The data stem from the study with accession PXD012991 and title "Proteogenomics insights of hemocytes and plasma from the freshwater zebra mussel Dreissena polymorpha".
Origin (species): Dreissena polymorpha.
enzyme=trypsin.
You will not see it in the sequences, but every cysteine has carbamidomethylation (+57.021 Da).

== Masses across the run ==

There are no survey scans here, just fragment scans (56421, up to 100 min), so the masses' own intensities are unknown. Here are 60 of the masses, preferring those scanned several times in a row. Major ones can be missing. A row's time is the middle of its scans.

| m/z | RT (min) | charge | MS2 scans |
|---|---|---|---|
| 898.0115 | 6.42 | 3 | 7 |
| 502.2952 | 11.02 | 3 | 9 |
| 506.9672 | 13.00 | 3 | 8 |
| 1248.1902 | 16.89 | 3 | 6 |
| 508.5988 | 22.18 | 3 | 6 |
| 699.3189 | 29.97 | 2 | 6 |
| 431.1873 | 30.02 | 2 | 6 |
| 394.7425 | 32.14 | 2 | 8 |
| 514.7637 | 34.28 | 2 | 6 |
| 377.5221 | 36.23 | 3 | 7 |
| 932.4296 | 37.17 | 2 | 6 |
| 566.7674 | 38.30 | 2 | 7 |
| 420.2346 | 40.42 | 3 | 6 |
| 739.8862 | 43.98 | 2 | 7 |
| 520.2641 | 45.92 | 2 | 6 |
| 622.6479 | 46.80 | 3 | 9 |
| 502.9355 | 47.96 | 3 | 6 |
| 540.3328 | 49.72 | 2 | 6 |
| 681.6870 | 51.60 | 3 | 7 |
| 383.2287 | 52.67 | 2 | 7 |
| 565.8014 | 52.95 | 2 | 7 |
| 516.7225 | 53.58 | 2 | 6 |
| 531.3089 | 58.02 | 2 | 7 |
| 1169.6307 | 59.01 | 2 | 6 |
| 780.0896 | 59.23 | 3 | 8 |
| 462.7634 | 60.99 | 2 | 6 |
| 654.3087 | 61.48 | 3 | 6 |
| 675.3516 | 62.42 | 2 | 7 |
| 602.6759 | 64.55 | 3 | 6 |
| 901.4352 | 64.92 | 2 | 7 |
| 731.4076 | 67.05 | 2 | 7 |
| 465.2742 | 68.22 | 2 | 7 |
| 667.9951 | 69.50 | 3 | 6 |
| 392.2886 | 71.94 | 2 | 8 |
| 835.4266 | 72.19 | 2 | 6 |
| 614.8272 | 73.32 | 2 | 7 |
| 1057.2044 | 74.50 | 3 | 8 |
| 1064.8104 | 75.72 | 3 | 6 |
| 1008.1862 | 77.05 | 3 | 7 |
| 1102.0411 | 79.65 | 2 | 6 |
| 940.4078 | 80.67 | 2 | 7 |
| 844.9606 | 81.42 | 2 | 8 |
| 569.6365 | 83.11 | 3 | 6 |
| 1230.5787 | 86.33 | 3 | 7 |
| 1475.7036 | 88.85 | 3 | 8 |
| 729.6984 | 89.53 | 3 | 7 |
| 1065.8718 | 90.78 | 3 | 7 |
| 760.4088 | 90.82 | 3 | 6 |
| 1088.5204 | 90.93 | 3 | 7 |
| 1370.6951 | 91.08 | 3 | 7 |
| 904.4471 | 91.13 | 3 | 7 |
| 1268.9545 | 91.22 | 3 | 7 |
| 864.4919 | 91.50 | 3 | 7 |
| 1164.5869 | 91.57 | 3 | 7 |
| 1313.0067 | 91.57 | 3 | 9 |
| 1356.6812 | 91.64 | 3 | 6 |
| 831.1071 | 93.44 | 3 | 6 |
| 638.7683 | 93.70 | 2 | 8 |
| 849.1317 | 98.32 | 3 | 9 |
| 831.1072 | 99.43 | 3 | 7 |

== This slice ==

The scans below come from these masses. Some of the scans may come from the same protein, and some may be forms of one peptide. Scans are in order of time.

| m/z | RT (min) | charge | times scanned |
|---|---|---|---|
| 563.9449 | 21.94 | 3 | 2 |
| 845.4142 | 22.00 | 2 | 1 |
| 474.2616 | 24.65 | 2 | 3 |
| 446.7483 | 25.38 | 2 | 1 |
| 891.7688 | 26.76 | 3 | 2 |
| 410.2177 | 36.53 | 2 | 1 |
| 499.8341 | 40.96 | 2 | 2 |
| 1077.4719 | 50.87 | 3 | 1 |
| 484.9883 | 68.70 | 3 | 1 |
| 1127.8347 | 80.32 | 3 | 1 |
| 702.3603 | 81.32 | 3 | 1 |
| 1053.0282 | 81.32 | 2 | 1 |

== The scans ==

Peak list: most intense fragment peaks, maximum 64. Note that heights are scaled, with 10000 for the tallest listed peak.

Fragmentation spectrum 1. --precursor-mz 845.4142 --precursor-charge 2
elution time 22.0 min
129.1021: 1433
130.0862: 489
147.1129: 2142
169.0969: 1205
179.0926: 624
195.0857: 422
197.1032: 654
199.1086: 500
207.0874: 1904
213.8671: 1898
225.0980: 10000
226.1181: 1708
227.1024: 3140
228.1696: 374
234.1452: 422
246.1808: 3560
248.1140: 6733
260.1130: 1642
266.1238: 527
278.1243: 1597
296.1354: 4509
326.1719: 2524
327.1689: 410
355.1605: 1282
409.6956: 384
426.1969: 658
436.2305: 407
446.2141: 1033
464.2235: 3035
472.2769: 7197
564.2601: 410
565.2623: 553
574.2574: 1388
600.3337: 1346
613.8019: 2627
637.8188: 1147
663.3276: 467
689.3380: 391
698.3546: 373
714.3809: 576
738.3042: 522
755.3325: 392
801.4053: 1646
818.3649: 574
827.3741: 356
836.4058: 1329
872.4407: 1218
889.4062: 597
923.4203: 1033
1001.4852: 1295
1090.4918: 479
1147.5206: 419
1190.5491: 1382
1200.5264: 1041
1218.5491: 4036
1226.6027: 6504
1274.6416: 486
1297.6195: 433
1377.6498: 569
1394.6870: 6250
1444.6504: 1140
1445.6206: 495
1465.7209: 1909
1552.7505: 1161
Sequences that fit: {"HSAPAPQEASNGAPEVK": "99%"}
Ion assignments: y1-18 = 129.1021; y1-17 = 130.0862; y1 = 147.1129; internal AP = 169.0969; a2 = 197.1032; internal PE-28 = 199.1086; b2-18 = 207.0874; b2 = 225.0980; internal PQ = 226.1181; internal PE = 227.1024; y2-18 = 228.1696; y2 = 246.1808; b3-18 = 278.1243; b3 = 296.1354; internal PEV = 326.1719; internal PQE = 355.1605; b8^2 = 409.6956; internal APQE = 426.1969; a5 = 436.2305; b5-18 = 446.2141; b5 = 464.2235; y4 = 472.2769; b12-18^2 = 565.2623; b12^2 = 574.2574; y6 = 600.3337; y12^2 = 613.8019; b7 = 689.3380; y7 = 714.3809; y8 = 801.4053; b8 = 818.3649; p-18^2 = 836.4058; y9 = 872.4407; b9 = 889.4062; y10 = 1001.4852; b11 = 1090.4918; b12 = 1147.5206; a13 = 1190.5491; b13-18 = 1200.5264; b13 = 1218.5491; y12 = 1226.6027; y13 = 1297.6195; y14-17 = 1377.6498; y14 = 1394.6870; b15 = 1444.6504; y15 = 1465.7209; y16 = 1552.7505

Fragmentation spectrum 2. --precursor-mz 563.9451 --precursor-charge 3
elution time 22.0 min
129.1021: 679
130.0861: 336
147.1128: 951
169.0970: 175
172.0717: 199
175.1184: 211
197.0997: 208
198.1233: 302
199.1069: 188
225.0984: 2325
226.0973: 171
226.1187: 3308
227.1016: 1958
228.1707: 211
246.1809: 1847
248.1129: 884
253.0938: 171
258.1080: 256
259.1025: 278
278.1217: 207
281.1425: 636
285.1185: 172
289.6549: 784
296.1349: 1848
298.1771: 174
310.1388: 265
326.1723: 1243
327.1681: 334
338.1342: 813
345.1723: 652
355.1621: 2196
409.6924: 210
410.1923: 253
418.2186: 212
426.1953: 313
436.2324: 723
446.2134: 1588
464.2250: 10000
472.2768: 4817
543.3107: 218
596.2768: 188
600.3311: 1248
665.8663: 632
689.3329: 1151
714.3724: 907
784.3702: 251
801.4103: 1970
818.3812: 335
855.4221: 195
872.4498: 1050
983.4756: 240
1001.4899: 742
The same neutral mass as scan 1, at another charge and at about the same time. Shared peaks include scan 1's y1, y2, y4, y6, y7, y8, y9 and y10.
Sequences that fit: {"HSAPAPQEASNGAPEVK": "99%"}
Ion assignments: y1-18 = 129.1021; y1-17 = 130.0861; y1 = 147.1128; internal AP = 169.0970; internal NG = 172.0717; b4^2 = 197.0997; internal PQ-28 = 198.1233; internal PE-28 = 199.1069; b2 = 225.0984; internal PQ = 226.1187; internal PE = 227.1016; y2-18 = 228.1707; y2 = 246.1809; internal QE = 258.1080; internal SNG = 259.1025; b3-18 = 278.1217; b6^2 = 281.1425; b3 = 296.1349; internal PEV = 326.1723; internal SAPA = 327.1681; b7^2 = 345.1723; internal PQE = 355.1621; b8^2 = 409.6924; internal APQE = 426.1953; a5 = 436.2324; b5-18 = 446.2134; b5 = 464.2250; y4 = 472.2768; y5 = 543.3107; y6 = 600.3311; b7 = 689.3329; y7 = 714.3724; y8 = 801.4103; b8 = 818.3812; y9-17 = 855.4221; y9 = 872.4498; y10-18 = 983.4756; y10 = 1001.4899

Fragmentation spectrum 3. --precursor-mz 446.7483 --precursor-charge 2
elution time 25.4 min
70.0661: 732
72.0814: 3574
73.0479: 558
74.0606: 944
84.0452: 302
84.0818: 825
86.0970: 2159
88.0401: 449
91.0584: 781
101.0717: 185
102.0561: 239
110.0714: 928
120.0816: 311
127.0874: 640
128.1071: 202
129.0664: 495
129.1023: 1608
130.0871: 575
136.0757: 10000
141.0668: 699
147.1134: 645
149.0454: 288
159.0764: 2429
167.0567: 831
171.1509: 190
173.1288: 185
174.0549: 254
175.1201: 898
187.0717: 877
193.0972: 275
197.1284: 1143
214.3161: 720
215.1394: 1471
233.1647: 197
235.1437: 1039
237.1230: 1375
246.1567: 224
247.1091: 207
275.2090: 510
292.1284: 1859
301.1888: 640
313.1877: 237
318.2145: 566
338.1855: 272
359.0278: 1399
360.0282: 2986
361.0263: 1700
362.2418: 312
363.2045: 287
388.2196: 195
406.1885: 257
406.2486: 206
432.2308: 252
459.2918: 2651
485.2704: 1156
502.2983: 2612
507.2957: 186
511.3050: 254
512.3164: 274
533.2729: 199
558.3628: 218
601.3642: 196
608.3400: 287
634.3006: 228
Sequences that fit: {"AGYVPSK(+43.01)K": "85%"}
Ion assignments: imm. P = 70.0661; imm. V = 72.0814; imm. K-17 = 84.0818; a2 = 101.0717; b2 = 129.0664; y1-18 = 129.1023; y1-17 = 130.0871; imm. Y = 136.0757; y1 = 147.1134; b3 = 292.1284; y5^2 = 301.1888; y2 = 318.2145; y3-17 = 388.2196; y4-17 = 485.2704; y4 = 502.2983; y5 = 601.3642

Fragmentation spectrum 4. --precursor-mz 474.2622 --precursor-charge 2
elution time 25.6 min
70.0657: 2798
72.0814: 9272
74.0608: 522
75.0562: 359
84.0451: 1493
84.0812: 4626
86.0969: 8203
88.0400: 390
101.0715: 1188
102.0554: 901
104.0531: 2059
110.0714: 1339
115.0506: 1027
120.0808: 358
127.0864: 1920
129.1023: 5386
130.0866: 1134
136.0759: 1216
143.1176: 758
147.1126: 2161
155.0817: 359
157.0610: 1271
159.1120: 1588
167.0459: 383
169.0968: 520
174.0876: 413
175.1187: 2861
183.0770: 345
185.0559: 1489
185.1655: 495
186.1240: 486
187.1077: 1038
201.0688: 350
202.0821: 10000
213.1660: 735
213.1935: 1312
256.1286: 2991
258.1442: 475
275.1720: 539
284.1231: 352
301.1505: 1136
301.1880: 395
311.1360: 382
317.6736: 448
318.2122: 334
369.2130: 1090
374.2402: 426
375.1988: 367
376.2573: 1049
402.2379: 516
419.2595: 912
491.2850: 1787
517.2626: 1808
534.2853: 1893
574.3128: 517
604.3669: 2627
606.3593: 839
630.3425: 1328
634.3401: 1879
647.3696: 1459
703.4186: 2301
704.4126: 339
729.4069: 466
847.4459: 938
Sequences that fit: {"SNVLDTK(+43.01)K": "90%"}
Ion assignments: imm. V = 72.0814; imm. T = 74.0608; imm. K-17 = 84.0812; imm. L/I = 86.0969; imm. D = 88.0400; y1-18 = 129.1023; y1-17 = 130.0866; y1 = 147.1126; a2 = 174.0876; b2-17 = 185.0559; b2 = 202.0821; b3-17 = 284.1231; b3 = 301.1505; y2-17 = 301.1880; y2 = 318.2122; y3 = 419.2595; y4-17 = 517.2626; y4 = 534.2853; y5-17 = 630.3425; y5 = 647.3696; y6-17 = 729.4069

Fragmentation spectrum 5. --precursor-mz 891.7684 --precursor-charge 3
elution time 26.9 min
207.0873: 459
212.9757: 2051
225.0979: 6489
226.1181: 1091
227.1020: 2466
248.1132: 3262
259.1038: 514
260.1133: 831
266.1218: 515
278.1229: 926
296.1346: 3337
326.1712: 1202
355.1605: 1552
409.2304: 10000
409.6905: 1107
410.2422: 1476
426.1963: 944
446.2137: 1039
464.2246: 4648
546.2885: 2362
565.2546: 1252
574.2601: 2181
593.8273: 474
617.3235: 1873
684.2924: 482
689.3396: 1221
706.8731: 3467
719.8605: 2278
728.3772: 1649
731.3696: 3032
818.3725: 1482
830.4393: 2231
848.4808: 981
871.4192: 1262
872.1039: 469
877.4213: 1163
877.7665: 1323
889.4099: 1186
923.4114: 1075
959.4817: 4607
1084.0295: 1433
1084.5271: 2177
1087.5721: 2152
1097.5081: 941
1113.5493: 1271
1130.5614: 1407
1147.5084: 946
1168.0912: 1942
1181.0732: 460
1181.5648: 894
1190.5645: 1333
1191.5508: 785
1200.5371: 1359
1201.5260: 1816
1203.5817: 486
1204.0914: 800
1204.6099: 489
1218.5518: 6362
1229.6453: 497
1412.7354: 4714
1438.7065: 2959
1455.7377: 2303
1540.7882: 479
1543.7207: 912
Against scan 1, the neutral mass is about 983.47 Da heavier. Shared peaks include that scan's b5, b7, b8, b8^2, b9, b12, b12^2 and b13. Shifted by that mass: that scan's y1 to 1130.5614 (y9 here), y2 to 1229.6453 (y10 here), y4 to 1455.7377 (y12 here).
Sequences that fit: {"HSAPAPQEASNGAPEVK(+43.01)EVNAHPHR": "85%"}
Ion assignments: b2-18 = 207.0873; b2 = 225.0979; internal PQ = 226.1181; internal PE = 227.1020; internal SNG = 259.1038; b3-18 = 278.1229; b3 = 296.1346; internal PEV = 326.1712; internal PQE = 355.1605; y3 = 409.2304; b8^2 = 409.6905; internal APQE = 426.1963; b5-18 = 446.2137; b5 = 464.2246; y4 = 546.2885; b12-18^2 = 565.2546; b12^2 = 574.2601; y5 = 617.3235; b7 = 689.3396; y12-17^2 = 719.8605; y12^2 = 728.3772; y6 = 731.3696; b8 = 818.3725; y7 = 830.4393; b9-18 = 871.4192; b9 = 889.4099; y8 = 959.4817; y9-17 = 1113.5493; y9 = 1130.5614; b12 = 1147.5084; y22-17^2 = 1181.0732; b23^2 = 1181.5648; b13-18 = 1200.5371; b13-17 = 1201.5260; b13 = 1218.5518; y10 = 1229.6453; y12-17 = 1438.7065; y12 = 1455.7377; b16 = 1543.7207

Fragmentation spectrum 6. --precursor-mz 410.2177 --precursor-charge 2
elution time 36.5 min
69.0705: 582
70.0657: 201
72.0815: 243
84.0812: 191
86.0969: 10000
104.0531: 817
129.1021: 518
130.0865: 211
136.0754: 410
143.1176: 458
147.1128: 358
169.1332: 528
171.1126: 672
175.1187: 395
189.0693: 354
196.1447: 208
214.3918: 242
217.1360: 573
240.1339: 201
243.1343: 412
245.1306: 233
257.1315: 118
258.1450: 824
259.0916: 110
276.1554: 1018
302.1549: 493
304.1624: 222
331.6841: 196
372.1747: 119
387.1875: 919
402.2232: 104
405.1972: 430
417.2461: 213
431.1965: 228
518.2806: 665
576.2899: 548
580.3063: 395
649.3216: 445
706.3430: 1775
Sequences that fit: {"IGMLEEK": "99%"}
Ion assignments: imm. K-17 = 84.0812; imm. L/I = 86.0969; imm. M = 104.0531; y1-18 = 129.1021; y1-17 = 130.0865; a2 = 143.1176; y1 = 147.1128; b2 = 171.1126; internal GM = 189.0693; internal ML-28 = 217.1360; internal LE = 243.1343; internal ML = 245.1306; y2-18 = 258.1450; internal EE = 259.0916; y2 = 276.1554; b3 = 302.1549; internal LEE = 372.1747; y3-18 = 387.1875; y3 = 405.1972; internal GMLE = 431.1965; y4 = 518.2806; y5 = 649.3216; y6 = 706.3430

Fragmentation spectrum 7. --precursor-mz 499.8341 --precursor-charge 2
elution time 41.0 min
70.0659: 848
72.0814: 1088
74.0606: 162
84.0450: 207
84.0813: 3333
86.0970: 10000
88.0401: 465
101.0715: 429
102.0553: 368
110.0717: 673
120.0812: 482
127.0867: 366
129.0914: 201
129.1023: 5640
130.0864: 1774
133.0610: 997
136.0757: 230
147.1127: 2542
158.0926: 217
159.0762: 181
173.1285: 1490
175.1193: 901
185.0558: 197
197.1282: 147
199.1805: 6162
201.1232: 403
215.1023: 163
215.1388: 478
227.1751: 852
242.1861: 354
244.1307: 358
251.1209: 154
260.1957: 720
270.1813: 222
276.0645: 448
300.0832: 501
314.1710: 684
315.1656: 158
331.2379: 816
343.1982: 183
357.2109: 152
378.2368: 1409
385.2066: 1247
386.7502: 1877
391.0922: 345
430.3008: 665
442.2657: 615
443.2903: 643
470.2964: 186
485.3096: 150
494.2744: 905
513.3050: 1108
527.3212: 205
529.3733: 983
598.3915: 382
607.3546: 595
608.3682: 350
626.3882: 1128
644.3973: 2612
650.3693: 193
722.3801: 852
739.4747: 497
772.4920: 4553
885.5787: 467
Sequences that fit: {"LIKDVVALK": "99%"}
Ion assignments: imm. V = 72.0814; imm. K-17 = 84.0813; imm. L/I = 86.0970; imm. D = 88.0401; y1-18 = 129.1023; y1-17 = 130.0864; y1 = 147.1127; a2 = 199.1805; internal DV = 215.1023; b2 = 227.1751; y2-18 = 242.1861; internal KD = 244.1307; y2 = 260.1957; internal VVA = 270.1813; internal DVV = 314.1710; y3 = 331.2379; internal KDV = 343.1982; internal IKD = 357.2109; y7-17^2 = 378.2368; internal DVVA = 385.2066; y7^2 = 386.7502; y4 = 430.3008; internal KDVV = 442.2657; y8^2 = 443.2903; b4 = 470.2964; y5 = 529.3733; y6-18 = 626.3882; y6 = 644.3973; b7 = 739.4747; y7 = 772.4920; y8 = 885.5787

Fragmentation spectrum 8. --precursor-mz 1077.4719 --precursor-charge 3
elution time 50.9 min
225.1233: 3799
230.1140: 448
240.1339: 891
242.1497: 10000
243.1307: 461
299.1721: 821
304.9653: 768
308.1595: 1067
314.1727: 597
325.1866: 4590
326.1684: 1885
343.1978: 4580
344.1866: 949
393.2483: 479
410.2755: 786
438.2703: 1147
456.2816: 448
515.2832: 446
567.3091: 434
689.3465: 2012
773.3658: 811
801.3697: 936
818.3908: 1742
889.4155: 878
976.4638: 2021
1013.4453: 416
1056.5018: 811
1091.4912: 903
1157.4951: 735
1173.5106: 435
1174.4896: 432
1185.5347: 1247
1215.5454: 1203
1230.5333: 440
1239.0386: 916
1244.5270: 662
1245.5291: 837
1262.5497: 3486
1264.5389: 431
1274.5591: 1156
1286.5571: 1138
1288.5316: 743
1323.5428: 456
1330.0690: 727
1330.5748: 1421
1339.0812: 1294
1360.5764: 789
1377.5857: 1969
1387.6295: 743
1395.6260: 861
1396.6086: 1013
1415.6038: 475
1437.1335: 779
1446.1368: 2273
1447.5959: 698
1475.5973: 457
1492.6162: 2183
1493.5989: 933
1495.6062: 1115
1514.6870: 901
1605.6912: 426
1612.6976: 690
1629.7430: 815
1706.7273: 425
Sequences that fit: {"LQTLEASTENRNS(+79.97)TIDDGNDSAEKVEENA": "35%", "LQTLEAS(+79.97)TENRNSTIDDGNDSAEKVEENA": "30%", "LQTLEAST(+79.97)ENRNSTIDDGNDSAEKVEENA": "25%", "LQTLEASTENRNST(+79.97)IDDGNDSAEKVEENA": "5%"}
Ion assignments, taking the likeliest candidate: b2-17 = 225.1233; internal QT = 230.1140; b2 = 242.1497; internal LEA = 314.1727; b3-18 = 325.1866; b3-17 = 326.1684; b3 = 343.1978; b4-18 = 438.2703; b4 = 456.2816; b5-18 = 567.3091; y6 = 689.3465; y7-17 = 801.3697; y7 = 818.3908; y8 = 889.4155; y9 = 976.4638; b18^2 = 1013.4453; y10 = 1091.4912; y23-98^2 = 1239.0386; y22^2 = 1244.5270; y12-17 = 1245.5291; y12 = 1262.5497; y24-98^2 = 1274.5591; y24^2 = 1323.5428; y25-98^2 = 1339.0812; y13 = 1377.5857; y26-98^2 = 1395.6260; y27-98^2 = 1446.1368; y14-17 = 1475.5973; y14 = 1492.6162; y15 = 1605.6912; y16 = 1706.7273

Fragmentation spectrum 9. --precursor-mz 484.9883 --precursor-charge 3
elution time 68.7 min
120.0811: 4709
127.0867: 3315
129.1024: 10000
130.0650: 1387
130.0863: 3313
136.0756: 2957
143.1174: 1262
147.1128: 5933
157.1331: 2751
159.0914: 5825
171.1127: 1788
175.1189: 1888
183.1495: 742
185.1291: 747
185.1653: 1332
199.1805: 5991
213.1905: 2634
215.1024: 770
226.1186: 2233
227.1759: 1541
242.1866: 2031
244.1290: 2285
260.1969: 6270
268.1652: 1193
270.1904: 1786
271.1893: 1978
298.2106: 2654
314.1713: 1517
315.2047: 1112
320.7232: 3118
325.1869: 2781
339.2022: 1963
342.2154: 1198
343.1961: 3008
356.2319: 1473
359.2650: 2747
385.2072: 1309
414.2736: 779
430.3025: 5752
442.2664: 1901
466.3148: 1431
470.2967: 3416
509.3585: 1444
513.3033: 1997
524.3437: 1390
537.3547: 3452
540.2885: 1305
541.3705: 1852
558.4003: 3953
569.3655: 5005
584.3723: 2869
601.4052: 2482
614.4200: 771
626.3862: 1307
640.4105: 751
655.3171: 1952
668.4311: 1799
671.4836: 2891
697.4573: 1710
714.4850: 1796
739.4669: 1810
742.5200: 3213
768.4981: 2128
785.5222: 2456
Against scan 7, this peptide measures about 454.29 Da heavier. Recurring here: that scan's b2, b4, b7, y1 and y2. Shifted by that mass: that scan's y3 to 785.5222 (y7 here).
Sequences that fit: {"LIKDVVALK(+43.01)AVIK": "90%"}
Ion assignments: y1-18 = 129.1024; y1-17 = 130.0863; y1 = 147.1128; a2 = 199.1805; b2 = 227.1759; y2-18 = 242.1866; y2 = 260.1969; internal DVV = 314.1713; internal K(+43.01)AV = 342.2154; internal KDV = 343.1961; internal ALK(+43.01) = 356.2319; y3 = 359.2650; internal DVVA = 385.2072; y4 = 430.3025; internal KDVV = 442.2664; b4 = 470.2967; a5 = 541.3705; b5 = 569.3655; y5-17 = 584.3723; y5 = 601.4052; b6 = 668.4311; y6-17 = 697.4573; y6 = 714.4850; b7 = 739.4669; y7-17 = 768.4981; y7 = 785.5222

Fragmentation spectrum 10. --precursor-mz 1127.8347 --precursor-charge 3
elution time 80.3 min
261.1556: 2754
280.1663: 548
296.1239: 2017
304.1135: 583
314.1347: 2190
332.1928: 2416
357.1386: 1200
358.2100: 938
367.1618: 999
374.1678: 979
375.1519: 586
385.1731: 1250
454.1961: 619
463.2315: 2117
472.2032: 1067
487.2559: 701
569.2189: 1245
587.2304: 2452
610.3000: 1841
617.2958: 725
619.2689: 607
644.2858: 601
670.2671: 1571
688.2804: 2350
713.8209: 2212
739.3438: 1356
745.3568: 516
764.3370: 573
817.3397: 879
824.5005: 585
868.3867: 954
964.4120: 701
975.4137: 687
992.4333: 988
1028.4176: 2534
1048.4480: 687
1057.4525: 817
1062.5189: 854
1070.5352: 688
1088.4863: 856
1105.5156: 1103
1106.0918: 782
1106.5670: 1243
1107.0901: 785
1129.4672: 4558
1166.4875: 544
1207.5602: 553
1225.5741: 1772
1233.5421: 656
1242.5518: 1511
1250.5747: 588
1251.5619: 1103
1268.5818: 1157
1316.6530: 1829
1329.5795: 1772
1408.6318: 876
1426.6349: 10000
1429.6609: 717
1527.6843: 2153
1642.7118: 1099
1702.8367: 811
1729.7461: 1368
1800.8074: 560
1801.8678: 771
Sequences that fit: {"(+43.01)-KSDLFQDDLYPDTASDTPSLTCEEFMAGGK": "45%", "K(+43.01)SDLFQDDLYPDTASDTPSLTCEEFMAGGK": "45%"}
Ion assignments, taking the likeliest candidate: y3 = 261.1556; internal PDT-18 = 296.1239; internal SDT = 304.1135; internal PDT = 314.1347; y4 = 332.1928; b3-17 = 357.1386; b3 = 374.1678; internal DTAS = 375.1519; internal PDTA = 385.1731; y5 = 463.2315; internal QDDL = 472.2032; b4 = 487.2559; internal PDTASD = 587.2304; y6 = 610.3000; b5-17 = 617.2958; y13^2 = 713.8209; y7 = 739.3438; b6-17 = 745.3568; y14^2 = 764.3370; y8 = 868.3867; b8-17 = 975.4137; b8 = 992.4333; y9 = 1028.4176; y20-18^2 = 1048.4480; y20^2 = 1057.4525; b9-17 = 1088.4863; b9 = 1105.5156; y10 = 1129.4672; y11 = 1242.5518; b10-18 = 1250.5747; b10-17 = 1251.5619; b10 = 1268.5818; y12 = 1329.5795; y13-18 = 1408.6318; y13 = 1426.6349; y14 = 1527.6843; y15 = 1642.7118; y16 = 1729.7461

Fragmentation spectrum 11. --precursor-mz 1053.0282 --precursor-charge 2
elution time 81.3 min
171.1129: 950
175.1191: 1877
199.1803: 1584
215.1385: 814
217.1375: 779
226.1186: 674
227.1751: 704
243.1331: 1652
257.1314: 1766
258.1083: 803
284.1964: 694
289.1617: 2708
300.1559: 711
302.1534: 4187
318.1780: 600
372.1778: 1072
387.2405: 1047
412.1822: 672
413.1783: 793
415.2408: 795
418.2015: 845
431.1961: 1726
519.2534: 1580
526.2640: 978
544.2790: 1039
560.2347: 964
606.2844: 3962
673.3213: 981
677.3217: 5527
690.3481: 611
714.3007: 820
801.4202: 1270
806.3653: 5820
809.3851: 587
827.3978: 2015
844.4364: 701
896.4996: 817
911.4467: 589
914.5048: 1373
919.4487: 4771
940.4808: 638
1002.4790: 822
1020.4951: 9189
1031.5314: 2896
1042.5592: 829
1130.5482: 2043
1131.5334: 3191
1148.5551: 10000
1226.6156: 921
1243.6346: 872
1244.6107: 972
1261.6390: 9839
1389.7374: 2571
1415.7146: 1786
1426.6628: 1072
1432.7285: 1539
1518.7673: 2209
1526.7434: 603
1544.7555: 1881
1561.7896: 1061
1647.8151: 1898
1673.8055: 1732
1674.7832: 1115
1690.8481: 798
Relative to scan 6, the neutral mass is about 1285.62 Da heavier. Recurring here: scan 6's b2 and b3. Shifted by that mass: scan 6's y1 to 1432.7285 (y12 here), y2 to 1561.7896 (y13 here).
Sequences that fit: {"IGMLEEK(+43.01)LQTLEASTENR": "90%"}
Ion assignments: b2 = 171.1129; y1 = 175.1191; internal TL = 215.1385; internal LE = 243.1331; y2 = 289.1617; b3 = 302.1534; internal LEE = 372.1778; a4 = 387.2405; b4 = 415.2408; y3 = 418.2015; internal GMLE = 431.1961; y4 = 519.2534; b5-18 = 526.2640; b5 = 544.2790; y5 = 606.2844; b6 = 673.3213; y6 = 677.3217; y7 = 806.3653; b7-17 = 827.3978; y8 = 919.4487; b8-17 = 940.4808; y9-18 = 1002.4790; y9 = 1020.4951; y10-18 = 1130.5482; y10-17 = 1131.5334; y10 = 1148.5551; y11-18 = 1243.6346; y11-17 = 1244.6107; y11 = 1261.6390; y12-17 = 1415.7146; y12 = 1432.7285; y13-17 = 1544.7555; y13 = 1561.7896; y14-17 = 1673.8055

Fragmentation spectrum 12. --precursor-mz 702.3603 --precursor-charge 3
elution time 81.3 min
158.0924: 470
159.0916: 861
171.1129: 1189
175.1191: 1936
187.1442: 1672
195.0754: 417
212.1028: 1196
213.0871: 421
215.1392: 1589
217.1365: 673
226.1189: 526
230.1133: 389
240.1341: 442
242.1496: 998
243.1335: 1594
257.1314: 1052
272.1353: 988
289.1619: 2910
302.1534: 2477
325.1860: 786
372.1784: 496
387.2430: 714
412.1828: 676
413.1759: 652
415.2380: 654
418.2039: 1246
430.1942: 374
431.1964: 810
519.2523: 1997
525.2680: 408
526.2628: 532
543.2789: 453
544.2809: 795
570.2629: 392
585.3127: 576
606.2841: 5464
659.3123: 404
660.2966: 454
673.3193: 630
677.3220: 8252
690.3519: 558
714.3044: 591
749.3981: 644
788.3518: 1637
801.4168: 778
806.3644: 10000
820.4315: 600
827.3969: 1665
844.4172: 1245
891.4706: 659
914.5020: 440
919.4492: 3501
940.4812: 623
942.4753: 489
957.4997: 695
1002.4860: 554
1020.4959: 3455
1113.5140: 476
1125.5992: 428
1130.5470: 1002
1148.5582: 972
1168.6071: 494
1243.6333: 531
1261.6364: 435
The same neutral mass as scan 11, in a different charge state and at about the same time. Recurring here: scan 11's y4, y5, y6, y7, y8, y9, y10 and y11.
Sequences that fit: {"IGMLEEK(+43.01)LQTLEASTENR": "90%"}
Ion assignments: y1-17 = 158.0924; b2 = 171.1129; y1 = 175.1191; internal TL-28 = 187.1442; internal QT-18 = 212.1028; internal TL = 215.1392; internal QT = 230.1133; internal LQ = 242.1496; internal LE = 243.1335; y2-17 = 272.1353; y2 = 289.1619; b3 = 302.1534; internal LEE = 372.1784; a4 = 387.2430; internal EEK(+43.01)-18 = 412.1828; b4 = 415.2380; y3 = 418.2039; internal EEK(+43.01) = 430.1942; internal GMLE = 431.1964; y4 = 519.2523; internal LEEK(+43.01) = 543.2789; b5 = 544.2809; y5 = 606.2841; y6-18 = 659.3123; y6-17 = 660.2966; b6 = 673.3193; y6 = 677.3220; y7-18 = 788.3518; y7 = 806.3644; b7-17 = 827.3969; b7 = 844.4172; y8 = 919.4492; b8-17 = 940.4812; b8 = 957.4997; y9-18 = 1002.4860; y9 = 1020.4959; y10-18 = 1130.5470; y10 = 1148.5582; b10-18 = 1168.6071; y11-18 = 1243.6333; y11 = 1261.6364

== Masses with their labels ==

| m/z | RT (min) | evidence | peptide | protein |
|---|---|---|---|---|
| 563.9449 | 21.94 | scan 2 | HSAPAPQEASNGAPEVK | Coronin (A0A9D4EDQ1) |
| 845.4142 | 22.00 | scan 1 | HSAPAPQEASNGAPEVK | Coronin (A0A9D4EDQ1) |
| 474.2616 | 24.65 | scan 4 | SNVLDTK(+43.01)K | Coronin (A0A9D4EDQ1) |
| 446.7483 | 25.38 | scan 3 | AGYVPSK(+43.01)K | Coronin (A0A9D4EDQ1) |
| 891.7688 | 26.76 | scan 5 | HSAPAPQEASNGAPEVK(+43.01)EVNAHPHR | Coronin (A0A9D4EDQ1) |
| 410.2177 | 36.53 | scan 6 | IGMLEEK | Coronin (A0A9D4EDQ1) |
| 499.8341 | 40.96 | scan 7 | LIKDVVALK | Coronin (A0A9D4EDQ1) |
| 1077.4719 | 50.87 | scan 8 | LQTLEASTENRNS(+79.97)TIDDGNDSAEKVEENA (site uncertain) | Coronin (A0A9D4EDQ1) |
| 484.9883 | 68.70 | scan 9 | LIKDVVALK(+43.01)AVIK | Coronin (A0A9D4EDQ1) |
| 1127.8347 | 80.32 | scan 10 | (+43.01)-KSDLFQDDLYPDTASDTPSLTCEEFMAGGK (site uncertain) | Coronin (A0A9D4EDQ1) |
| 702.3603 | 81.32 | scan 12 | IGMLEEK(+43.01)LQTLEASTENR | Coronin (A0A9D4EDQ1) |
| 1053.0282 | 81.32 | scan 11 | IGMLEEK(+43.01)LQTLEASTENR | Coronin (A0A9D4EDQ1) |

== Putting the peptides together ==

- Scans 1, 2, 3, 4, 5, 6, 7, 8, 9, 10, 11 and 12: 10 peptides of Coronin (DPMN_178952, A0A9D4EDQ1). These scans cover residues 353-382, 393-400, 409-416, 426-450, 508-520 and 526-561 of its 561 residues.